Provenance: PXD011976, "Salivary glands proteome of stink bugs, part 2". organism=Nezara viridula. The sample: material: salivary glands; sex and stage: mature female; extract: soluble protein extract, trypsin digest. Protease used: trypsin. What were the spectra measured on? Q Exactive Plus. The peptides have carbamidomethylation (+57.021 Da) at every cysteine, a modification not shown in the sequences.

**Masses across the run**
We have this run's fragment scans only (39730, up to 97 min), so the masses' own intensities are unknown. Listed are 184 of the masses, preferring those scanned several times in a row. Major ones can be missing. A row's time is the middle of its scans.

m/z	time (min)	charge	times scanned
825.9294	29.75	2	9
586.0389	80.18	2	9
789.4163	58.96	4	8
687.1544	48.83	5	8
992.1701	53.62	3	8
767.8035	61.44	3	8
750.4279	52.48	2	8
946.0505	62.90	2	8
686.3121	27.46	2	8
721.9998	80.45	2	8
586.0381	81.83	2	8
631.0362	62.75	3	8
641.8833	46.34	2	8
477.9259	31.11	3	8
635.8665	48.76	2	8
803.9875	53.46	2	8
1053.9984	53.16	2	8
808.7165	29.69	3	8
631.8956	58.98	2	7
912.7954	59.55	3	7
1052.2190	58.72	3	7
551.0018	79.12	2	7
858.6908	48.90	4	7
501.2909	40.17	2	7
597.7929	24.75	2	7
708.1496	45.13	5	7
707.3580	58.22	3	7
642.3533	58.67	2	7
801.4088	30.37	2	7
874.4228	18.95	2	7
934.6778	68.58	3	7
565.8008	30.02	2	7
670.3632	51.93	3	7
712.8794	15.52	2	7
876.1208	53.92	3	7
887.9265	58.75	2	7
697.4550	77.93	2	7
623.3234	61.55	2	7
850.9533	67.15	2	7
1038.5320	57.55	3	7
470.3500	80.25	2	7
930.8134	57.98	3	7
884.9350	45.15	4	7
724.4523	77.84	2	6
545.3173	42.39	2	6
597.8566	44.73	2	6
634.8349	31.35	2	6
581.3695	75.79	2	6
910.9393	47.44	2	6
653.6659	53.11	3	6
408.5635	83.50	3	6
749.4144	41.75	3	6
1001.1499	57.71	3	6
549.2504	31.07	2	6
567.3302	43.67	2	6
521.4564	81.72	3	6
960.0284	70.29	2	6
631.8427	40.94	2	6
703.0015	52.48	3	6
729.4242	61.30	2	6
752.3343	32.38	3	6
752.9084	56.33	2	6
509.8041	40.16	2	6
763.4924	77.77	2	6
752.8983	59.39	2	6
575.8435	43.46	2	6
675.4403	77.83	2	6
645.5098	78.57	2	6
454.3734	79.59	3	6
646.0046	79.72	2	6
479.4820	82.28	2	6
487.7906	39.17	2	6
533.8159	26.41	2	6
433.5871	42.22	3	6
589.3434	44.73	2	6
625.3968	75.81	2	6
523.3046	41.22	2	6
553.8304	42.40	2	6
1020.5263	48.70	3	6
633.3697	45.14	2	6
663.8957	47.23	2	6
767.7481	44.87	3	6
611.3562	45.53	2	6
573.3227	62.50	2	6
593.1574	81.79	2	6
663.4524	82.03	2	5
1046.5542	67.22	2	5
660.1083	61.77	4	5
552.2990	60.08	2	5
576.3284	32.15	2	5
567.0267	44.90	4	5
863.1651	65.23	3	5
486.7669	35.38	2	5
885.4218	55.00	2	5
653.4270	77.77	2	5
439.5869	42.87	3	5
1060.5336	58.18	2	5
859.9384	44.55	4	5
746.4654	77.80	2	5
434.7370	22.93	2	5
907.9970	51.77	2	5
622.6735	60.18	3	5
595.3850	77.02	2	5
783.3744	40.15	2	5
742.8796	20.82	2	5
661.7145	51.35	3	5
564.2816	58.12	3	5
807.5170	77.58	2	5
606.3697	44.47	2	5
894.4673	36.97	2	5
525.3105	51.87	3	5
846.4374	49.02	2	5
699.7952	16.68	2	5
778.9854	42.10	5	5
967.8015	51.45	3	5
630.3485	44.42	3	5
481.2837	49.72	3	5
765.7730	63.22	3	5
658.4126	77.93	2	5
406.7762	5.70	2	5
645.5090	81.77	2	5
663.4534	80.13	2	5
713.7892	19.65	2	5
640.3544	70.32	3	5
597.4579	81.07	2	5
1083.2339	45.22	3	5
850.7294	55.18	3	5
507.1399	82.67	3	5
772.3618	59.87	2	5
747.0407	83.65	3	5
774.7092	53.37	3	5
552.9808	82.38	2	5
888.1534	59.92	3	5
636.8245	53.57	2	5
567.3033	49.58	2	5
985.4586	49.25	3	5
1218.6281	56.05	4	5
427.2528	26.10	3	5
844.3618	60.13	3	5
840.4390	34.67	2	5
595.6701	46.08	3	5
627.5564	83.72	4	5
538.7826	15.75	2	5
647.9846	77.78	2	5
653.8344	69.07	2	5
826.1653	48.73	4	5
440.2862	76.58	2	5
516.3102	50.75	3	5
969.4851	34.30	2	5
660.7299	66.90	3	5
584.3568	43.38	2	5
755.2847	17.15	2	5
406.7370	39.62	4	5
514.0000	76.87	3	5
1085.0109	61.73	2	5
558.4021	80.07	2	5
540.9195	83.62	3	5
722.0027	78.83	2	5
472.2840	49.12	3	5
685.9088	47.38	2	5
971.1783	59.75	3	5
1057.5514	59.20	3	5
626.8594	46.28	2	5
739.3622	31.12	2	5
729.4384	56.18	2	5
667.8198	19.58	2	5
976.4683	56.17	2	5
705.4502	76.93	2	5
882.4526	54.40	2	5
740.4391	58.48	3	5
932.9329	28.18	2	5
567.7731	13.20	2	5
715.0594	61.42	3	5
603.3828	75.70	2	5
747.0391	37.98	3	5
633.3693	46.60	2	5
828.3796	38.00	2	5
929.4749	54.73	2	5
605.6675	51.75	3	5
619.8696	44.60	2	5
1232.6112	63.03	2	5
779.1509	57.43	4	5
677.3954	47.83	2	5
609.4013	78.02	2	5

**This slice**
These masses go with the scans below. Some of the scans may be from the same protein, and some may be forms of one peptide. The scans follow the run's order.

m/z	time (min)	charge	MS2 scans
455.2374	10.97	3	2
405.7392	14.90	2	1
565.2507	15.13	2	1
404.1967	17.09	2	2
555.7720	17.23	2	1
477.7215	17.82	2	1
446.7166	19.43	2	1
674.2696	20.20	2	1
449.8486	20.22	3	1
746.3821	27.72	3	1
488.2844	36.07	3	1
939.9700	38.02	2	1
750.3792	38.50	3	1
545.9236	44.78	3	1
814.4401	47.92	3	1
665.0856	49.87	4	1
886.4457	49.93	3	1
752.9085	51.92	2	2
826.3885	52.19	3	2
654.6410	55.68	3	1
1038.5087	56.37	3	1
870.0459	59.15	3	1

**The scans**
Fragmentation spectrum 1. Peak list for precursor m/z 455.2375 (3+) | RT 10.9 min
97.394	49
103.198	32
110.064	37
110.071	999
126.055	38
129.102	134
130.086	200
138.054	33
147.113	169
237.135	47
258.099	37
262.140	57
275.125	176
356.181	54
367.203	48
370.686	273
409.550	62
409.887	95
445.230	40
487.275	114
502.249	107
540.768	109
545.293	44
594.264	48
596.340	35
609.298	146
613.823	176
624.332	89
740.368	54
Ranking:
- HHVLHHQNVDK | near certain, 99%
Source protein: 2-oxoglutarate dehydrogenase complex component E1 (NEZAVI_LOCUS188, A0A9P0DYT7)
Fragment ions:
| m/z | ion |
|---|---|
| 110.071 | imm(H) |
| 370.686 | y6^2 |
| 130.086 | y1-NH3 |
| 613.823 | y10^2 |
| 275.125 | b2 |
| 147.113 | y1 |
| 609.298 | b10^2 |
| 129.102 | y1-H2O |
| 487.275 | b4 |
| 502.249 | b8^2 |
| 624.332 | b5 |
| 409.550 | y10^3 |
| 262.140 | y2 |
| 740.368 | y6 |
| 356.181 | b3-H2O |
| 237.135 | int HV |
| 545.293 | y9^2 |
| 445.230 | b7^2 |
| 596.340 | a5 |

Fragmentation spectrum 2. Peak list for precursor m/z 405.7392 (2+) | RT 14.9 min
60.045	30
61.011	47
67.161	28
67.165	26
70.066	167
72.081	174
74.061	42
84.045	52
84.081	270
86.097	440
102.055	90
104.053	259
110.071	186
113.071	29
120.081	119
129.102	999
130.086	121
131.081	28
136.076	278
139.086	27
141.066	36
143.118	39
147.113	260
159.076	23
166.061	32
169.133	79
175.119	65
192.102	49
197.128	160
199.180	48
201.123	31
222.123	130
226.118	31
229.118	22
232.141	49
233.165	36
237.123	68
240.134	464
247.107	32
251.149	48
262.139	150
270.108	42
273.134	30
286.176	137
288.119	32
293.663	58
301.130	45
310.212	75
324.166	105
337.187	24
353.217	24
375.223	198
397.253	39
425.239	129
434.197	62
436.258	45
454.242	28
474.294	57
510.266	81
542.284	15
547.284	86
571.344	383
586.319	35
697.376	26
Ranking:
- [Gln->pyro-Glu]-QKPVLDK | near certain, 99%
Source protein: 2-oxoglutarate dehydrogenase complex component E1 (NEZAVI_LOCUS188, A0A9P0DYT7)
Fragment ions:
| m/z | ion |
|---|---|
| 129.102 | y1-H2O |
| 240.134 | b2 |
| 86.097 | imm(L/I) |
| 571.344 | y5 |
| 84.081 | imm(K-NH3) |
| 147.113 | y1 |
| 375.223 | y3 |
| 72.081 | imm(V) |
| 70.066 | imm(P) |
| 262.139 | y2 |
| 286.176 | y5^2 |
| 222.123 | b2-H2O |
| 425.239 | int PVLD |
| 130.086 | y1-NH3 |
| 310.212 | int PVL |
| 474.294 | y4 |
| 84.045 | a1 |
| 436.258 | b4 |
| 337.187 | b3 |

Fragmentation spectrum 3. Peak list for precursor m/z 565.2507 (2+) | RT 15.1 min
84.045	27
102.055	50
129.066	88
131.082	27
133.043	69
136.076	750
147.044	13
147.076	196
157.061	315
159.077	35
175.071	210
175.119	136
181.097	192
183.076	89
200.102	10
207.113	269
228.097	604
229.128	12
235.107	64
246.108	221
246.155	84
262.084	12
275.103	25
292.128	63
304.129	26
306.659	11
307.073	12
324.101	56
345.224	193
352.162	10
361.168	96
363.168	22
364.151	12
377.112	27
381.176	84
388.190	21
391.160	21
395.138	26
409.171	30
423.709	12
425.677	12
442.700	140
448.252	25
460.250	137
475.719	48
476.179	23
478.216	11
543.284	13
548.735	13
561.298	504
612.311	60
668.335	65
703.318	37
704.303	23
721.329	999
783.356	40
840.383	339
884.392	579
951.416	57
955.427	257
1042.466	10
Ranking:
- SSAYCTDVAR | near certain, 99%
Source protein: 2-oxoglutarate dehydrogenase complex component E1 (NEZAVI_LOCUS188, A0A9P0DYT7)
Fragment ions:
| m/z | ion |
|---|---|
| 721.329 | y6 |
| 136.076 | imm(Y) |
| 228.097 | b3-H2O |
| 884.392 | y7 |
| 561.298 | y5 |
| 157.061 | b2-H2O |
| 207.113 | int AY-CO |
| 955.427 | y8 |
| 246.108 | b3 |
| 175.071 | b2 |
| 147.076 | a2 |
| 345.224 | y3 |
| 442.700 | y7^2 |
| 460.250 | y4 |
| 175.119 | y1 |
| 361.168 | y6^2 |
| 246.155 | y2 |
| 381.176 | a4 |
| 133.043 | imm(C(cam)) |
| 235.107 | int AY |
| 324.101 | int YC |
| 703.318 | y6-H2O |
| 159.077 | int SA |
| 409.171 | b4 |
| 131.082 | int SA-CO |
| 377.112 | int CTD |
| 395.138 | int AYC |
| 704.303 | y6-NH3 |
| 476.179 | int CTDV |
| 391.160 | b4-H2O |
| 543.284 | y5-H2O |
| 262.084 | int CT |
| 229.128 | y2-NH3 |
| 478.216 | y8^2 |
| 352.162 | y6-H2O^2 |
| 1042.466 | y9 |

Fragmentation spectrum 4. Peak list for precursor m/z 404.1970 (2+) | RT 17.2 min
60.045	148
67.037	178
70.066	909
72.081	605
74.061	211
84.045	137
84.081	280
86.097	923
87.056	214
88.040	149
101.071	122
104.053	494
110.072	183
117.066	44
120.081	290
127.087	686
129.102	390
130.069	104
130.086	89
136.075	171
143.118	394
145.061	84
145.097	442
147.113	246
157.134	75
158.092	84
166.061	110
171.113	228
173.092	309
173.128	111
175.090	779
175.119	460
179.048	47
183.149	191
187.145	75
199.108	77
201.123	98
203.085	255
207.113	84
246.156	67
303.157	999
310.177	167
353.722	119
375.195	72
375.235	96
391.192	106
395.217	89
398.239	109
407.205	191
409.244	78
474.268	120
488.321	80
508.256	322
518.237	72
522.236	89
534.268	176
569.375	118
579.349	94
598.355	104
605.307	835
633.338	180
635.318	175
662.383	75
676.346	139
Ranking:
- MAMVEAR | near certain, 99%
Source protein: 2-oxoglutarate dehydrogenase complex component E1 (NEZAVI_LOCUS188, A0A9P0DYT7)
Fragment ions:
| m/z | ion |
|---|---|
| 303.157 | y5^2 |
| 605.307 | y5 |
| 175.090 | a2 |
| 72.081 | imm(V) |
| 104.053 | imm(M) |
| 175.119 | y1 |
| 203.085 | b2 |
| 676.346 | y6 |
| 84.045 | imm(E-H2O) |
| 474.268 | y4 |
| 158.092 | y1-NH3 |
| 375.195 | y3 |
| 246.156 | y2 |

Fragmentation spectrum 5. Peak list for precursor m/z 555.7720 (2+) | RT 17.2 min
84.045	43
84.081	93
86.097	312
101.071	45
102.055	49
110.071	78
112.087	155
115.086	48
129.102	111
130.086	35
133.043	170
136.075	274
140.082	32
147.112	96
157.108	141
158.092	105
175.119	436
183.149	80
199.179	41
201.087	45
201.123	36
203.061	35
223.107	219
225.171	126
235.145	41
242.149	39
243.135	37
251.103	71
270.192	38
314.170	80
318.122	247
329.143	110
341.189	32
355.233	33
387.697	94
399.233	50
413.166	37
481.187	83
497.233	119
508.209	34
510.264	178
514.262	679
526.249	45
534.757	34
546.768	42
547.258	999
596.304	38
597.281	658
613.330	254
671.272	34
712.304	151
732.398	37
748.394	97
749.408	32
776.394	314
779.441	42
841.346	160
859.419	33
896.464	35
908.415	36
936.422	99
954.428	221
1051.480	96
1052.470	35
Ranking:
- RLEDVYCR | near certain, 99%
Source protein: 2-oxoglutarate dehydrogenase complex component E1 (NEZAVI_LOCUS188, A0A9P0DYT7)
Fragment ions:
| m/z | ion |
|---|---|
| 547.258 | p-NH3^2 |
| 514.262 | b4 |
| 597.281 | y4 |
| 175.119 | y1 |
| 776.394 | b6 |
| 86.097 | imm(L/I) |
| 136.075 | imm(Y) |
| 613.330 | b5 |
| 318.122 | y2-NH3 |
| 954.428 | y7 |
| 133.043 | imm(C(cam)) |
| 841.346 | y6 |
| 112.087 | imm(R-NH3) |
| 712.304 | y5 |
| 157.108 | y1-H2O |
| 497.233 | b4-NH3 |
| 158.092 | y1-NH3 |
| 936.422 | b7 |
| 748.394 | a6 |
| 481.187 | y3-NH3 |
| 399.233 | b3 |
| 102.055 | imm(E) |
| 84.045 | imm(E-H2O) |
| 546.768 | p-H2O^2 |
| 270.192 | b2 |
| 596.304 | b5-NH3 |
| 243.135 | int LE |

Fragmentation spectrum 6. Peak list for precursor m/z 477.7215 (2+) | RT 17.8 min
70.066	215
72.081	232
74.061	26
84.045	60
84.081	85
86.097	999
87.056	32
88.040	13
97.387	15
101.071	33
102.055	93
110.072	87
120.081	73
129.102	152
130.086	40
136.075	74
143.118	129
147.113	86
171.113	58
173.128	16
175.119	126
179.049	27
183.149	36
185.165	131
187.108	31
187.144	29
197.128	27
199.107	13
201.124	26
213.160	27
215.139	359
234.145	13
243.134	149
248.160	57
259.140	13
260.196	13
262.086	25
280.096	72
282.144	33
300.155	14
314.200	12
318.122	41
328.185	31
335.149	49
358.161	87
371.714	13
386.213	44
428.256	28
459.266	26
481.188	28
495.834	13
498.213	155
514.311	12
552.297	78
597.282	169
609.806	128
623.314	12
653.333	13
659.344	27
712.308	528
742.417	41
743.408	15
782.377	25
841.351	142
Compared with scan 5, this peptide measures about 156.10 Da lighter. Recurring here: scan 5's y1, y4, y5 and y6. Moved by the same mass: scan 5's b3 to 243.134 (b2 here), b4 to 358.161 (b3 here).
Ranking:
- LEDVYCR | near certain, 99%
Source protein: 2-oxoglutarate dehydrogenase complex component E1 (NEZAVI_LOCUS188, A0A9P0DYT7)
Fragment ions:
| m/z | ion |
|---|---|
| 86.097 | imm(L/I) |
| 712.308 | y5 |
| 215.139 | a2 |
| 72.081 | imm(V) |
| 597.282 | y4 |
| 498.213 | y3 |
| 243.134 | b2 |
| 841.351 | y6 |
| 175.119 | y1 |
| 102.055 | imm(E) |
| 358.161 | b3 |
| 136.075 | imm(Y) |
| 84.045 | imm(E-H2O) |
| 335.149 | y2 |
| 318.122 | y2-NH3 |
| 481.188 | y3-NH3 |
| 88.040 | imm(D) |

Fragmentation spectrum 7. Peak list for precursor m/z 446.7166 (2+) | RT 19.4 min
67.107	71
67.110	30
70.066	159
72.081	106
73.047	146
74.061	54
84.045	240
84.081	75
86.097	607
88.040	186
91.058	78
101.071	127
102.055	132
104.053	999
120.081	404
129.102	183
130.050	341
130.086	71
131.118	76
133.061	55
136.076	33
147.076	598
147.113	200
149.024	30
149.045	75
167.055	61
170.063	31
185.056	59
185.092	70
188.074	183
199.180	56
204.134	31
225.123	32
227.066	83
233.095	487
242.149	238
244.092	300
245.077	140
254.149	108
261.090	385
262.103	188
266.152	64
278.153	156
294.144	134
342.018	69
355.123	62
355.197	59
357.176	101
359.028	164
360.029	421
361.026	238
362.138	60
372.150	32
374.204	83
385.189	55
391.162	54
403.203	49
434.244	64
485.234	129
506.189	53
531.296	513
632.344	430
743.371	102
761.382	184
Ranking:
- METPGVMK | near certain, 99%
Source protein: 2-oxoglutarate dehydrogenase complex component E1 (NEZAVI_LOCUS188, A0A9P0DYT7)
Fragment ions:
| m/z | ion |
|---|---|
| 104.053 | imm(M) |
| 531.296 | y5 |
| 233.095 | a2 |
| 632.344 | y6 |
| 261.090 | b2 |
| 84.045 | imm(E-H2O) |
| 147.113 | y1 |
| 761.382 | y7 |
| 129.102 | y1-H2O |
| 70.066 | imm(P) |
| 278.153 | y2 |
| 102.055 | imm(E) |
| 254.149 | int PGV |
| 72.081 | imm(V) |
| 743.371 | y7-H2O |
| 84.081 | imm(K-NH3) |
| 130.086 | y1-NH3 |
| 434.244 | y4 |
| 266.152 | y5^2 |
| 362.138 | b3 |
| 355.197 | int TPGV |
| 385.189 | int PGVM |
| 74.061 | imm(T) |

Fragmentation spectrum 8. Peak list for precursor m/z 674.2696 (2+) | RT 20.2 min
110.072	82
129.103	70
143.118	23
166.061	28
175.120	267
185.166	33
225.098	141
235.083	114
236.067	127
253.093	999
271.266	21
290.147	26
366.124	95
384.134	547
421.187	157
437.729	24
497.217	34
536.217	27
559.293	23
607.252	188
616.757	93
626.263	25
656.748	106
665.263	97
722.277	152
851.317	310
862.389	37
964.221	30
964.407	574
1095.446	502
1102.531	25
Ranking:
- DHMLEDADMDR | near certain, 99%
Source protein: 2-oxoglutarate dehydrogenase complex component E1 (NEZAVI_LOCUS188, A0A9P0DYT7)
Fragment ions:
| m/z | ion |
|---|---|
| 253.093 | b2 |
| 964.407 | y8 |
| 384.134 | b3 |
| 1095.446 | y9 |
| 851.317 | y7 |
| 175.120 | y1 |
| 607.252 | y5 |
| 421.187 | y3 |
| 722.277 | y6 |
| 225.098 | a2 |
| 235.083 | b2-H2O |
| 665.263 | p-H2O^2 |
| 366.124 | b3-H2O |
| 616.757 | y10^2 |
| 110.072 | imm(H) |
| 497.217 | b4 |
| 536.217 | y4 |
| 290.147 | y2 |
| 626.263 | b5 |

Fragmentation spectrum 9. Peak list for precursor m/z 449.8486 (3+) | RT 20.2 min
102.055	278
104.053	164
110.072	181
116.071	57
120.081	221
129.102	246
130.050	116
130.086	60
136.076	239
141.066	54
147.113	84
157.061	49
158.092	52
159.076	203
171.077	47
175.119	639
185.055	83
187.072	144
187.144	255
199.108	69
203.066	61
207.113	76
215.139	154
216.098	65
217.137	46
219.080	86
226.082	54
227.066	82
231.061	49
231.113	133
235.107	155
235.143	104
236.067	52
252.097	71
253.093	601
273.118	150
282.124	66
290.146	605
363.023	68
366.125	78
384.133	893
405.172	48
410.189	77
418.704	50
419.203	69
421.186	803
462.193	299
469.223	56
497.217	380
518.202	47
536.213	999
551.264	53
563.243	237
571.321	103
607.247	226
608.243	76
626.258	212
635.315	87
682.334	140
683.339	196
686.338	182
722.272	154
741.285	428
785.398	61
The same neutral mass as scan 8, at another charge and at about the same time. The peaks in common include scan 8's b4, b5, y1, y2, y3, y4, y5 and y6.
Ranking:
- DHMLEDADMDR | near certain, 99%
Source protein: 2-oxoglutarate dehydrogenase complex component E1 (NEZAVI_LOCUS188, A0A9P0DYT7)
Fragment ions:
| m/z | ion |
|---|---|
| 536.213 | y4 |
| 384.133 | b3 |
| 421.186 | y3 |
| 175.119 | y1 |
| 290.146 | y2 |
| 253.093 | b2 |
| 741.285 | b6 |
| 497.217 | b4 |
| 102.055 | imm(E) |
| 607.247 | y5 |
| 626.258 | b5 |
| 159.076 | int DA-CO |
| 110.072 | imm(H) |
| 104.053 | imm(M) |
| 722.272 | y6 |
| 273.118 | y2-NH3 |
| 187.072 | int DA |
| 366.125 | b3-H2O |
| 608.243 | b5-H2O |
| 469.223 | a4 |
| 158.092 | y1-NH3 |
| 518.202 | y4-H2O |

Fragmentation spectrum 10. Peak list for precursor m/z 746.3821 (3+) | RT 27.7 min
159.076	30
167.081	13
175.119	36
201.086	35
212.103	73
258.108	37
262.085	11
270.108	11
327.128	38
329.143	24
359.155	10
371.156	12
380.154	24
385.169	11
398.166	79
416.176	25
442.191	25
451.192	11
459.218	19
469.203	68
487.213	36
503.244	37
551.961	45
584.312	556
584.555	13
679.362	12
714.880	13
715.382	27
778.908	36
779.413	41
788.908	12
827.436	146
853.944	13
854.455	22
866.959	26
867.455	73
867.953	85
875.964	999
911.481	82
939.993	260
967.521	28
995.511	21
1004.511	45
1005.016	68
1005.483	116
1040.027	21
Ranking:
- ASAEGAPPGAAYARPPSLATPER | near certain, 99%
Source protein: 2-oxoglutarate dehydrogenase complex component E1 (NEZAVI_LOCUS188, A0A9P0DYT7)
Fragment ions:
| m/z | ion |
|---|---|
| 875.964 | y17^2 |
| 939.993 | y19^2 |
| 827.436 | y16^2 |
| 867.953 | y17-NH3^2+i |
| 911.481 | y18^2 |
| 398.166 | b5-H2O |
| 867.455 | y17-NH3^2 |
| 212.103 | b3-H2O |
| 469.203 | b6-H2O |
| 1005.016 | y20^2+i |
| 1004.511 | y20^2 |
| 779.413 | y15^2+i |
| 258.108 | int AEG |
| 175.119 | y1 |
| 778.908 | y15^2 |
| 487.213 | b6 |
| 201.086 | int AE |
| 159.076 | b2 |
| 967.521 | y9 |
| 866.959 | y17-H2O^2 |
| 416.176 | b5 |
| 329.143 | int AEGA |
| 1040.027 | y21^2 |
| 995.511 | y20-H2O^2 |
| 459.218 | a6 |
| 714.880 | y13^2 |
| 679.362 | y12^2 |
| 359.155 | b4 |

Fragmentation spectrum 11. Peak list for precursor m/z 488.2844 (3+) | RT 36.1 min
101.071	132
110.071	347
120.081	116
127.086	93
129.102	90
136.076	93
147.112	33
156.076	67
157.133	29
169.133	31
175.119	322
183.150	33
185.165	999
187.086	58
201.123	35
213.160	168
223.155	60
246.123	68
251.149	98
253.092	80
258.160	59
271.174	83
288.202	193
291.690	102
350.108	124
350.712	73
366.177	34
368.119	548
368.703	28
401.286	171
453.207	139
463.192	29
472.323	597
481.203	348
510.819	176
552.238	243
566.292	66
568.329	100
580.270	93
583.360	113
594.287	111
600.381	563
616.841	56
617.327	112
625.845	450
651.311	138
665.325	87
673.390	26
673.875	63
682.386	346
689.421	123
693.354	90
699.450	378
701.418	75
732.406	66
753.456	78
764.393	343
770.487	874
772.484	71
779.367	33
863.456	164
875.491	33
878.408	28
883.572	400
Ranking:
- VIDDHLAVQAIIR | near certain, 99%
Source protein: 2-oxoglutarate dehydrogenase complex component E1 (NEZAVI_LOCUS188, A0A9P0DYT7)
Fragment ions:
| m/z | ion |
|---|---|
| 185.165 | a2 |
| 770.487 | y7 |
| 472.323 | y4 |
| 600.381 | y5 |
| 368.119 | int DDH |
| 625.845 | y11^2 |
| 883.572 | y8 |
| 699.450 | y6 |
| 481.203 | int IDDH |
| 110.071 | imm(H) |
| 682.386 | y12^2 |
| 764.393 | b7 |
| 175.119 | y1 |
| 288.202 | y2 |
| 510.819 | y9^2 |
| 401.286 | y3 |
| 213.160 | b2 |
| 863.456 | b8 |
| 101.071 | imm(Q) |
| 583.360 | y5-NH3 |
| 617.327 | y11-NH3^2 |
| 568.329 | y10^2 |
| 251.149 | int HL |
| 580.270 | b5 |
| 693.354 | b6 |
| 271.174 | y2-NH3 |
| 253.092 | int DH |
| 753.456 | y7-NH3 |
| 673.875 | y12-NH3^2 |
| 223.155 | int HL-CO |
| 616.841 | y11-H2O^2 |
| 366.177 | int DHL |

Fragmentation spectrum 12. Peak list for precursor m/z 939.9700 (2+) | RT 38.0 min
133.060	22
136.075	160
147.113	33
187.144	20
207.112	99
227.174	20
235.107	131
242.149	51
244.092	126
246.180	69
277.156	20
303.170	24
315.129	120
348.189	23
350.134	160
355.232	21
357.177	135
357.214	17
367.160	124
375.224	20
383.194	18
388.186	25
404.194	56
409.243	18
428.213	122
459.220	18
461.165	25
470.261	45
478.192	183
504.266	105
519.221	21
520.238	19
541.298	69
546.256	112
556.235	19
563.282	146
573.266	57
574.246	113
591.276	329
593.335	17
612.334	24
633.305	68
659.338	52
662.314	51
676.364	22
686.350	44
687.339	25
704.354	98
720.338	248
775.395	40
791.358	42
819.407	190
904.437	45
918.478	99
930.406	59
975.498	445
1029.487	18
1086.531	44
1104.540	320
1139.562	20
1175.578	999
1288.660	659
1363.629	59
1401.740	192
Ranking:
- YADQLIAEGVVSEEEVK | near certain, 99%
Source protein: 2-oxoglutarate dehydrogenase complex component E1 (NEZAVI_LOCUS188, A0A9P0DYT7)
Fragment ions:
| m/z | ion |
|---|---|
| 1175.578 | y11 |
| 1288.660 | y12 |
| 975.498 | y9 |
| 591.276 | b5 |
| 1104.540 | y10 |
| 720.338 | y6 |
| 1401.740 | y13 |
| 819.407 | y7 |
| 478.192 | b4 |
| 136.075 | imm(Y) |
| 350.134 | b3 |
| 563.282 | a5 |
| 357.177 | int DQL |
| 235.107 | b2 |
| 244.092 | int DQ |
| 428.213 | int ADQL |
| 315.129 | int ADQ |
| 574.246 | b5-NH3 |
| 504.266 | y4 |
| 918.478 | y8 |
| 207.112 | a2 |
| 704.354 | b6 |
| 246.180 | y2 |
| 633.305 | y5 |
| 573.266 | b5-H2O |
| 242.149 | int QL |
| 904.437 | b8 |
| 470.261 | int DQLI |
| 1086.531 | y10-H2O |
| 686.350 | b6-H2O |
| 775.395 | b7 |
| 147.113 | y1 |
| 461.165 | b4-NH3 |
| 687.339 | b6-NH3 |
| 676.364 | a6 |
| 355.232 | int QLI |
| 375.224 | y3 |
| 227.174 | int LI |
| 357.214 | y3-H2O |

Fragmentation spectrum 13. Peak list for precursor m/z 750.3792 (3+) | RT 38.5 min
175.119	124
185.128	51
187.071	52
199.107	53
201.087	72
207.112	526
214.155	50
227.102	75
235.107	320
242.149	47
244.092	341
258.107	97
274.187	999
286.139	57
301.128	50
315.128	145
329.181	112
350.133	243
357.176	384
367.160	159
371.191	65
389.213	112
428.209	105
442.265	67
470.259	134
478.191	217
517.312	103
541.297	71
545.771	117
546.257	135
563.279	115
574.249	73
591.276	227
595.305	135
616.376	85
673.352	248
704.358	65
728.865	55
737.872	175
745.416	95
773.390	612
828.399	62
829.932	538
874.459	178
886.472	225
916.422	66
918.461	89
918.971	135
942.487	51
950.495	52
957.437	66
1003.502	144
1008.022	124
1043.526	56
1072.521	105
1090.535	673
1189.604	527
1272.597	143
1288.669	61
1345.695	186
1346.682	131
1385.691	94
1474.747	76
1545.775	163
Against scan 12, the neutral mass is about 370.19 Da heavier. The peaks in common include scan 12's b2, b3, b4, b5 and b6. Moved by the same mass: scan 12's y1 to 517.312 (y4 here), y2 to 616.376 (y5 here), y3 to 745.416 (y6 here), y4 to 874.459 (y7 here), y5 to 1003.502 (y8 here).
Ranking:
- YADQLIAEGVVSEEEVKDVR | near certain, 99%
Source protein: 2-oxoglutarate dehydrogenase complex component E1 (NEZAVI_LOCUS188, A0A9P0DYT7)
Fragment ions:
| m/z | ion |
|---|---|
| 274.187 | y2 |
| 1090.535 | y9 |
| 773.390 | y14^2 |
| 829.932 | y15^2 |
| 1189.604 | y10 |
| 207.112 | a2 |
| 357.176 | int DQL |
| 244.092 | int DQ |
| 235.107 | b2 |
| 673.352 | y12^2 |
| 350.133 | b3 |
| 591.276 | b5 |
| 886.472 | y16^2 |
| 478.191 | b4 |
| 1345.695 | y12 |
| 874.459 | y7 |
| 737.872 | y13^2 |
| 1545.775 | y14 |
| 315.128 | int ADQ |
| 1003.502 | y8 |
| 595.305 | y10^2 |
| 470.259 | int DQLI |
| 1008.022 | y18^2 |
| 175.119 | y1 |
| 545.771 | y9^2 |
| 563.279 | a5 |
| 389.213 | y3 |
| 1072.521 | y9-H2O |
| 517.312 | y4 |
| 258.107 | int AEG |
| 745.416 | y6 |
| 616.376 | y5 |
| 1474.747 | y13 |
| 574.249 | b5-NH3 |
| 201.087 | int AE |
| 442.265 | int VKDV |
| 371.191 | int IAEG |
| 704.358 | b6 |
| 1288.669 | y11 |
| 286.139 | int EGV |
| 1043.526 | y19^2 |
| 728.865 | y13-H2O^2 |
| 950.495 | y17^2 |
| 187.071 | int AD |
| 185.128 | int IA |
| 214.155 | int QL-CO |
| 242.149 | int QL |

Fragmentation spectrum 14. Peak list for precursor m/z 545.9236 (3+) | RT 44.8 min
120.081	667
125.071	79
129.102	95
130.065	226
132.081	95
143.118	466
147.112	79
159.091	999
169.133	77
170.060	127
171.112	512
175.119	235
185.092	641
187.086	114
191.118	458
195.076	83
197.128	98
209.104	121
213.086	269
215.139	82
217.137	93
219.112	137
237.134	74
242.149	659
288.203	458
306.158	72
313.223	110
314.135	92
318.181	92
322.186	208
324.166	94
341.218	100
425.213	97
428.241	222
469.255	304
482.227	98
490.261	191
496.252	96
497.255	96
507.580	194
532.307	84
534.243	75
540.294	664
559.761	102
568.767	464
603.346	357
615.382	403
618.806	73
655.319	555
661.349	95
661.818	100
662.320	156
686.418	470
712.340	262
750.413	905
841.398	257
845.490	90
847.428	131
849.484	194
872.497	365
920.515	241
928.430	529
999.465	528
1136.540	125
Ranking:
- DPTSVHASWDAFFR | near certain, 99%
Source protein: 2-oxoglutarate dehydrogenase complex component E1 (NEZAVI_LOCUS188, A0A9P0DYT7)
Fragment ions:
| m/z | ion |
|---|---|
| 159.091 | imm(W) |
| 120.081 | imm(F) |
| 540.294 | y4 |
| 185.092 | a2 |
| 655.319 | y5 |
| 928.430 | y7 |
| 999.465 | y8 |
| 568.767 | y9^2 |
| 191.118 | int AF-CO |
| 469.255 | y3 |
| 213.086 | b2 |
| 712.340 | y12^2 |
| 841.398 | y6 |
| 175.119 | y1 |
| 322.186 | y2 |
| 507.580 | y13^3 |
| 662.320 | y11^2+i |
| 219.112 | int AF |
| 209.104 | int HA |
| 559.761 | y9-H2O^2 |
| 661.818 | y11^2 |
| 482.227 | b5-H2O |
| 425.213 | int TSVH |
| 324.166 | int SVH |
| 314.135 | b3 |
| 195.076 | b2-H2O |
| 237.134 | int VH |
| 306.158 | int SVH-H2O |

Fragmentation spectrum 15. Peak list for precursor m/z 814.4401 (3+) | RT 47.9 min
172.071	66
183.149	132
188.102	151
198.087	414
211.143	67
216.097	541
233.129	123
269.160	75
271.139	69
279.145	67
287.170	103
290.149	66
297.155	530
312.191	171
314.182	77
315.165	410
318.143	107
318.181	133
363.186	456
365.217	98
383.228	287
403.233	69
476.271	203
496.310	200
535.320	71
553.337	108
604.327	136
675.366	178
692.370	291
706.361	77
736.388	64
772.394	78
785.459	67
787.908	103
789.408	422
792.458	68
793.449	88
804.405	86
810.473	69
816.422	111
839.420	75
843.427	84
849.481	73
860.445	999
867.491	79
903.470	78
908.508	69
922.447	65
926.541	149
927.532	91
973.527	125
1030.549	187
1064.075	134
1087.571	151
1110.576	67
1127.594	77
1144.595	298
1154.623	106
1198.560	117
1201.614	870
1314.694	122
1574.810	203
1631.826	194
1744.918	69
Ranking:
- NTVPITALGPYLGGGGIANAQISEK | near certain, 99%
Source protein: 2-oxoglutarate dehydrogenase complex component E1 (NEZAVI_LOCUS188, A0A9P0DYT7)
Fragment ions:
| m/z | ion |
|---|---|
| 860.445 | y8 |
| 1201.614 | y13 |
| 216.097 | b2 |
| 297.155 | b3-H2O |
| 363.186 | y3 |
| 789.408 | y7 |
| 198.087 | b2-H2O |
| 315.165 | b3 |
| 1144.595 | y12 |
| 383.228 | int PITA |
| 1574.810 | y16 |
| 476.271 | y4 |
| 496.310 | int PITAL |
| 1631.826 | y17 |
| 1030.549 | y10 |
| 675.366 | y6 |
| 312.191 | int PIT |
| 1087.571 | y11 |
| 188.102 | a2 |
| 604.327 | y5 |
| 1064.075 | y22^2 |
| 183.149 | int PI-CO |
| 973.527 | y9 |
| 1314.694 | y14 |
| 816.422 | y17^2 |
| 318.143 | int GPY |
| 787.908 | y16^2 |
| 287.170 | a3 |
| 793.449 | b8-NH3 |
| 843.427 | y8-NH3 |
| 867.491 | b9 |
| 849.481 | b9-H2O |
| 1744.918 | y18 |
| 810.473 | b8 |
| 792.458 | b8-H2O |
| 211.143 | int PI |
| 1110.576 | b11-NH3 |
| 172.071 | int GGG |

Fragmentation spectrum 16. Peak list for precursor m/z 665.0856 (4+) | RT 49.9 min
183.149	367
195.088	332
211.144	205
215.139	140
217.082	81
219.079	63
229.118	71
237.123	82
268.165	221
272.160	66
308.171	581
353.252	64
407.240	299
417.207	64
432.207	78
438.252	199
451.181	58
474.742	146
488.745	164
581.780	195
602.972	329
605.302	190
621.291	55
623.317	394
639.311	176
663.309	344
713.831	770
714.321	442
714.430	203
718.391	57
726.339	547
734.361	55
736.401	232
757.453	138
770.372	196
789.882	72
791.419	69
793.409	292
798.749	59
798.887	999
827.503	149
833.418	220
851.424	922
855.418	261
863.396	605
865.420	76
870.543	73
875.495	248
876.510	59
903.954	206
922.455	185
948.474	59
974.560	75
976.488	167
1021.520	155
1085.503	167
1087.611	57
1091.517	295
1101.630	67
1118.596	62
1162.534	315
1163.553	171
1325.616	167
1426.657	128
Ranking:
- GHLVSELDPLGITYADLHSSFTER | near certain, 99%
Source protein: 2-oxoglutarate dehydrogenase complex component E1 (NEZAVI_LOCUS188, A0A9P0DYT7)
Fragment ions:
| m/z | ion |
|---|---|
| 798.887 | y14^2 |
| 851.424 | b8 |
| 713.831 | y12^2 |
| 863.396 | y7 |
| 308.171 | b3 |
| 726.339 | y6 |
| 623.317 | b6 |
| 183.149 | int PL-CO |
| 663.309 | y11^2 |
| 195.088 | b2 |
| 602.972 | y16^3 |
| 1162.534 | y10 |
| 407.240 | b4 |
| 1091.517 | y9 |
| 855.418 | y15^2 |
| 736.401 | b7 |
| 268.165 | int PLG |
| 833.418 | b8-H2O |
| 903.954 | y16^2 |
| 211.144 | int PL |
| 770.372 | y13^2 |
| 581.780 | y10^2 |
| 605.302 | b6-H2O |
| 639.311 | y5 |
| 1325.616 | y11 |
| 976.488 | y8 |
| 488.745 | y8^2 |
| 474.742 | b9^2 |
| 215.139 | int IT |
| 1426.657 | y12 |
| 217.082 | int SE |
| 432.207 | y7^2 |
| 789.882 | y14-H2O^2 |
| 229.118 | int LD |
| 272.160 | int GIT |
| 417.207 | b8-H2O^2 |
| 1118.596 | b11 |
| 948.474 | b9 |
| 451.181 | int TYAD |
| 718.391 | b7-H2O |
| 621.291 | y5-H2O |

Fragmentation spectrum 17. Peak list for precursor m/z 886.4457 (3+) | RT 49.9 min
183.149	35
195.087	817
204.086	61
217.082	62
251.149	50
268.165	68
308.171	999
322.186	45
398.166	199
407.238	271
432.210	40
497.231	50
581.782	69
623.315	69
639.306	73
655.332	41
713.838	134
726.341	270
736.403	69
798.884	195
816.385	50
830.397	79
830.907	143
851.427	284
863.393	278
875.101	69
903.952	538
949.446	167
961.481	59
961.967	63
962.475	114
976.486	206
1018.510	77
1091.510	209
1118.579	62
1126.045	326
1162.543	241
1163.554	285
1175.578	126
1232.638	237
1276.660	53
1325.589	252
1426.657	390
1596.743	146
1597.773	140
The same neutral mass as scan 16, at another charge and at about the same time. Shared peaks include that scan's y9, y10, y10^2, y11, y12, y12^2, y14^2 and y16^2.
Ranking:
- GHLVSELDPLGITYADLHSSFTER | near certain, 99%
Source protein: 2-oxoglutarate dehydrogenase complex component E1 (NEZAVI_LOCUS188, A0A9P0DYT7)
Fragment ions:
| m/z | ion |
|---|---|
| 308.171 | b3 |
| 195.087 | b2 |
| 903.952 | y16^2 |
| 1426.657 | y12 |
| 1126.045 | y20^2 |
| 1163.554 | y10+i |
| 851.427 | b8 |
| 863.393 | y7 |
| 407.238 | b4 |
| 726.341 | y6 |
| 1325.589 | y11 |
| 1162.543 | y10 |
| 1091.510 | y9 |
| 976.486 | y8 |
| 798.884 | y14^2 |
| 1596.743 | y14 |
| 713.838 | y12^2 |
| 1175.578 | y21^2 |
| 639.306 | y5 |
| 623.315 | b6 |
| 736.403 | b7 |
| 581.782 | y10^2 |
| 268.165 | int PLG |
| 217.082 | int SE |
| 1118.579 | b11 |
| 961.481 | y17^2 |
| 251.149 | int HL |
| 432.210 | y7^2 |

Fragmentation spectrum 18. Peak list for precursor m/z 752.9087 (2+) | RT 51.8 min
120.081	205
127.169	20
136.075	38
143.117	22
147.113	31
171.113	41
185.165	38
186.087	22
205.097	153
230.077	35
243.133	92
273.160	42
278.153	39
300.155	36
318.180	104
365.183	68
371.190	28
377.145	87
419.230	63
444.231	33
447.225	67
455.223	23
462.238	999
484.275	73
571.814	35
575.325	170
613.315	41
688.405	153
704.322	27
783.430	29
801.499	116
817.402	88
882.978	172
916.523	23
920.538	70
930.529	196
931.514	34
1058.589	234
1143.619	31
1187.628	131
Ranking:
- FGLEGAEILIPSMK | near certain, 99%
Source protein: 2-oxoglutarate dehydrogenase complex component E1 (NEZAVI_LOCUS188, A0A9P0DYT7)
Fragment ions:
| m/z | ion |
|---|---|
| 462.238 | y4 |
| 1058.589 | y10 |
| 120.081 | imm(F) |
| 930.529 | y8 |
| 575.325 | y5 |
| 205.097 | b2 |
| 688.405 | y6 |
| 1187.628 | y11 |
| 801.499 | y7 |
| 318.180 | b3 |
| 243.133 | int LE |
| 817.402 | b8 |
| 365.183 | y3 |
| 447.225 | b4 |
| 419.230 | a4 |
| 171.113 | int GL |
| 278.153 | y2 |
| 300.155 | int GLE |
| 444.231 | y4-H2O |
| 147.113 | y1 |
| 371.190 | int LEGA |
| 704.322 | b7 |
| 143.117 | int GL-CO |

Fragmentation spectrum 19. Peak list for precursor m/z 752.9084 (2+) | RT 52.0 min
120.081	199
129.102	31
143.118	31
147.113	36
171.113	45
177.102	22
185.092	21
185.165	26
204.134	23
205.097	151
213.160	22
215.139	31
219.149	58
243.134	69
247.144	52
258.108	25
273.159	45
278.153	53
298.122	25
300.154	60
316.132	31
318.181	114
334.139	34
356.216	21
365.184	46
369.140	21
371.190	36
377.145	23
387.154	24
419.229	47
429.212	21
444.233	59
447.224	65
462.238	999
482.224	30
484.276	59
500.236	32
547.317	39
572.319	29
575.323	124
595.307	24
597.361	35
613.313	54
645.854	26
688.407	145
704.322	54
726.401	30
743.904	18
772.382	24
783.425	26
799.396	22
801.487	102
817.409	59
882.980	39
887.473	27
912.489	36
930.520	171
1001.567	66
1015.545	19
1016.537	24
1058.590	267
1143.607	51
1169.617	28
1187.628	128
The same precursor as scan 18 and at about the same time. The peaks in common include that scan's y2, y3, y4, y5, y6, y7, y10 and y11.
Ranking:
- FGLEGAEILIPSMK | near certain, 99%
Source protein: 2-oxoglutarate dehydrogenase complex component E1 (NEZAVI_LOCUS188, A0A9P0DYT7)
Fragment ions:
| m/z | ion |
|---|---|
| 462.238 | y4 |
| 1058.590 | y10 |
| 120.081 | imm(F) |
| 205.097 | b2 |
| 688.407 | y6 |
| 1187.628 | y11 |
| 575.323 | y5 |
| 318.181 | b3 |
| 801.487 | y7 |
| 243.134 | int LE |
| 1001.567 | y9 |
| 447.224 | b4 |
| 300.154 | int GLE |
| 817.409 | b8 |
| 704.322 | b7 |
| 278.153 | y2 |
| 419.229 | a4 |
| 365.184 | y3 |
| 171.113 | int GL |
| 371.190 | int LEGA |
| 147.113 | y1 |
| 912.489 | b9-H2O |
| 129.102 | y1-H2O |
| 143.118 | int GL-CO |
| 316.132 | int PSM |
| 215.139 | int LE-CO |
| 1169.617 | y11-H2O |
| 258.108 | int EGA |
| 298.122 | int PSM-H2O |
| 177.102 | a2 |
| 799.396 | b8-H2O |
| 356.216 | int EIL |
| 429.212 | b4-H2O |
| 185.092 | int PS |
| 743.904 | p-H2O^2 |

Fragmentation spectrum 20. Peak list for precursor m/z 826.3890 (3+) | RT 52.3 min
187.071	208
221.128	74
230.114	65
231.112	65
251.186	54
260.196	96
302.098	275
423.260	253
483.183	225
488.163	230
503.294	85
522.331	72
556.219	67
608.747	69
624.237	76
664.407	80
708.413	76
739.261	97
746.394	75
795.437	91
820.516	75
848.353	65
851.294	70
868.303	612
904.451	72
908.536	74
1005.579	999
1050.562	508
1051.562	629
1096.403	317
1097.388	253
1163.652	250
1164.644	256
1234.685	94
Ranking:
- N[Deamidated]GHNEADEPMFTQPLMYQIIK | likely, 75%
- NGHN[Deamidated]EADEPMFTQPLMYQIIK | long shot, 15%
The doubt is over which residue is modified.
Source protein: 2-oxoglutarate dehydrogenase complex component E1 (NEZAVI_LOCUS188, A0A9P0DYT7)
Fragment ions (best match):
| m/z | ion |
|---|---|
| 1005.579 | y8 |
| 868.303 | b8 |
| 1096.403 | b10 |
| 483.183 | b9^2 |
| 187.071 | int AD |
| 739.261 | b7 |
| 260.196 | y2 |
| 1234.685 | y10 |
| 795.437 | y6 |
| 503.294 | y8^2 |
| 664.407 | y5 |
| 624.237 | b6 |
| 746.394 | int PLMYQI |
| 908.536 | y7 |
| 851.294 | b8-NH3 |
| 230.114 | int TQ |

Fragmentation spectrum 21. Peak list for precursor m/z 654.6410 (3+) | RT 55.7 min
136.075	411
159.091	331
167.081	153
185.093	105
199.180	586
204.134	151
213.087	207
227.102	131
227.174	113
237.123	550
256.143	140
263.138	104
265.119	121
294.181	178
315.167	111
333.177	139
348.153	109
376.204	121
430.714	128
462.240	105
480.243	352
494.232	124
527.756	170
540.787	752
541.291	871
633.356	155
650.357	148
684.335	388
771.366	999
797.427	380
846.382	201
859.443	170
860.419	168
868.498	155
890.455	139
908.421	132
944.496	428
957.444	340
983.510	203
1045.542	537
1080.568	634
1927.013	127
Ranking:
- YKDWLDSPWSGFFEGK | very likely, 90%
Source protein: 2-oxoglutarate dehydrogenase complex component E1 (NEZAVI_LOCUS188, A0A9P0DYT7)
Fragment ions:
| m/z | ion |
|---|---|
| 771.366 | y7 |
| 136.075 | imm(Y) |
| 684.335 | y6 |
| 480.243 | y4 |
| 957.444 | y8 |
| 159.091 | imm(W) |
| 527.756 | y9^2 |
| 204.134 | y2 |
| 333.177 | y3 |
| 908.421 | b7 |
| 494.232 | b8-H2O^2 |
| 315.167 | y3-H2O |
Probably mixed in: TYTFFSALGFR, 2+, precursor 655.33. Ions: b2 265.119, y6 650.357, y7 797.427, y8 944.496, y9 1045.542

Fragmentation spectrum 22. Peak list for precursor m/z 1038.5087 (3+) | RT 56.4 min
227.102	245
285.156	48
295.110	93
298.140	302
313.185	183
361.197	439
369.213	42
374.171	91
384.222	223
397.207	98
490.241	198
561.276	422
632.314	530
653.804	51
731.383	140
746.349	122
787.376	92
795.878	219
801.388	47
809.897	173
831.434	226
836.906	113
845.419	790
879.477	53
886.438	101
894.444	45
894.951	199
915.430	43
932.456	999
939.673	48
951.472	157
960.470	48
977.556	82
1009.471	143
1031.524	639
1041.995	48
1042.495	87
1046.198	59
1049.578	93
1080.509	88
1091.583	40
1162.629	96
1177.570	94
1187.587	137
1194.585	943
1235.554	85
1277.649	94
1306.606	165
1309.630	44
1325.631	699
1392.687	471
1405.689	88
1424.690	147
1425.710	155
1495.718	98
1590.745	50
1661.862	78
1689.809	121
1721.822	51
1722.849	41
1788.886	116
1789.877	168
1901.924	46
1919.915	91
Ranking:
- VVNAPIFHVNADDPEAVMYVSNVAAEWR | near certain, 99%
Source protein: 2-oxoglutarate dehydrogenase complex component E1 (NEZAVI_LOCUS188, A0A9P0DYT7)
Fragment ions:
| m/z | ion |
|---|---|
| 932.456 | y8 |
| 1194.585 | y10 |
| 845.419 | y7 |
| 1325.631 | y11 |
| 1031.524 | y9 |
| 632.314 | y5 |
| 1392.687 | b13 |
| 361.197 | y2 |
| 561.276 | y4 |
| 298.140 | int PEA |
| 227.102 | int PE |
| 384.222 | b4 |
| 894.951 | b17^2 |
| 490.241 | y3 |
| 313.185 | b3 |
| 809.897 | b15^2 |
| 1789.877 | b17+i |
| 951.472 | b18-H2O^2 |
| 1424.690 | y12 |
| 731.383 | y6 |
| 1689.809 | b16 |
| 1788.886 | b17 |
| 836.906 | b16-NH3^2 |
| 886.438 | b17-NH3^2 |
| 397.207 | int PEAV |
| 1495.718 | y13 |
| 1162.629 | b11 |
| 1277.649 | b12 |
| 1177.570 | y10-NH3 |
| 295.110 | int MY |
| 1919.915 | b18 |
| 1042.495 | b19^2+i |
| 977.556 | b9 |
| 1721.822 | y15 |
| 1041.995 | b19^2 |
| 285.156 | int VNA |
| 960.470 | b18^2 |
| 801.388 | b15-NH3^2 |
| 1901.924 | b18-H2O |
| 915.430 | y8-NH3 |
| 1091.583 | b10 |

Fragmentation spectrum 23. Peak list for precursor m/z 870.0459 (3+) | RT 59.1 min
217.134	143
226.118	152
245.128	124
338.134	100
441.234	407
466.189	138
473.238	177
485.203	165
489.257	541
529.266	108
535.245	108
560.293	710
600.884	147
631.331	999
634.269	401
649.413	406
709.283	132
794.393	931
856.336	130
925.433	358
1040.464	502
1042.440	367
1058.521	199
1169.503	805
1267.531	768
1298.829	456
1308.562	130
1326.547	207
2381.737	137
Ranking:
- EEPFLN[Deamidated]GSSSNYIEDMYAAWQR | likely, 75%
- EEPFLNGSSSN[Deamidated]YIEDMYAAWQR | long shot, 15%
Source protein: 2-oxoglutarate dehydrogenase complex component E1 (NEZAVI_LOCUS188, A0A9P0DYT7)
Fragment ions (best match):
| m/z | ion |
|---|---|
| 631.331 | y5 |
| 794.393 | y6 |
| 1169.503 | y9 |
| 560.293 | y4 |
| 489.257 | y3 |
| 1040.464 | y8 |
| 925.433 | y7 |
| 1326.547 | b12 |
| 473.238 | int PFLN[Deamidated] |
| 485.203 | b4-H2O |
| 217.134 | int PF-CO |
| 245.128 | int PF |
| 338.134 | b3-H2O |

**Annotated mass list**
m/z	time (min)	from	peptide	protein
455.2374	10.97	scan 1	HHVLHHQNVDK	2-oxoglutarate dehydrogenase complex component E1 (A0A9P0DYT7)
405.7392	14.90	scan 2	[Gln->pyro-Glu]-QKPVLDK	2-oxoglutarate dehydrogenase complex component E1 (A0A9P0DYT7)
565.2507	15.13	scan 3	SSAYCTDVAR	2-oxoglutarate dehydrogenase complex component E1 (A0A9P0DYT7)
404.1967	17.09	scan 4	MAMVEAR	2-oxoglutarate dehydrogenase complex component E1 (A0A9P0DYT7)
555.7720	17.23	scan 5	RLEDVYCR	2-oxoglutarate dehydrogenase complex component E1 (A0A9P0DYT7)
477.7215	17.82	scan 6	LEDVYCR	2-oxoglutarate dehydrogenase complex component E1 (A0A9P0DYT7)
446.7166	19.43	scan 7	METPGVMK	2-oxoglutarate dehydrogenase complex component E1 (A0A9P0DYT7)
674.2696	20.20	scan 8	DHMLEDADMDR	2-oxoglutarate dehydrogenase complex component E1 (A0A9P0DYT7)
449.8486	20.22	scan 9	DHMLEDADMDR	2-oxoglutarate dehydrogenase complex component E1 (A0A9P0DYT7)
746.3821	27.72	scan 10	ASAEGAPPGAAYARPPSLATPER	2-oxoglutarate dehydrogenase complex component E1 (A0A9P0DYT7)
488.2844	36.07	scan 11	VIDDHLAVQAIIR	2-oxoglutarate dehydrogenase complex component E1 (A0A9P0DYT7)
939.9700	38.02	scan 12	YADQLIAEGVVSEEEVK	2-oxoglutarate dehydrogenase complex component E1 (A0A9P0DYT7)
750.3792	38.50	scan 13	YADQLIAEGVVSEEEVKDVR	2-oxoglutarate dehydrogenase complex component E1 (A0A9P0DYT7)
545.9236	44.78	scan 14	DPTSVHASWDAFFR	2-oxoglutarate dehydrogenase complex component E1 (A0A9P0DYT7)
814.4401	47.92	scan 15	NTVPITALGPYLGGGGIANAQISEK	2-oxoglutarate dehydrogenase complex component E1 (A0A9P0DYT7)
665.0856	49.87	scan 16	GHLVSELDPLGITYADLHSSFTER	2-oxoglutarate dehydrogenase complex component E1 (A0A9P0DYT7)
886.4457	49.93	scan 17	GHLVSELDPLGITYADLHSSFTER	2-oxoglutarate dehydrogenase complex component E1 (A0A9P0DYT7)
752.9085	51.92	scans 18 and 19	FGLEGAEILIPSMK	2-oxoglutarate dehydrogenase complex component E1 (A0A9P0DYT7)
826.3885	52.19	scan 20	N[Deamidated]GHNEADEPMFTQPLMYQIIK (site uncertain)	2-oxoglutarate dehydrogenase complex component E1 (A0A9P0DYT7)
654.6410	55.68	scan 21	YKDWLDSPWSGFFEGK	2-oxoglutarate dehydrogenase complex component E1 (A0A9P0DYT7)
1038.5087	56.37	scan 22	VVNAPIFHVNADDPEAVMYVSNVAAEWR	2-oxoglutarate dehydrogenase complex component E1 (A0A9P0DYT7)
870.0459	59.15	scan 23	EEPFLN[Deamidated]GSSSNYIEDMYAAWQR (uncertain)	2-oxoglutarate dehydrogenase complex component E1 (A0A9P0DYT7)

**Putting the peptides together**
- Scans 1, 2, 3, 4, 5, 6, 7, 8, 9, 10, 11, 12, 13, 14, 15, 16, 17, 18, 19, 20, 21, 22 and 23: 20 peptides of 2-oxoglutarate dehydrogenase complex component E1 (NEZAVI_LOCUS188, A0A9P0DYT7). These scans cover residues 56-152, 158-181, 192-202, 227-234, 256-263, 296-309, 474-511, 528-548, 550-576, 598-613, 659-665 and 703-713 of its 1035 residues.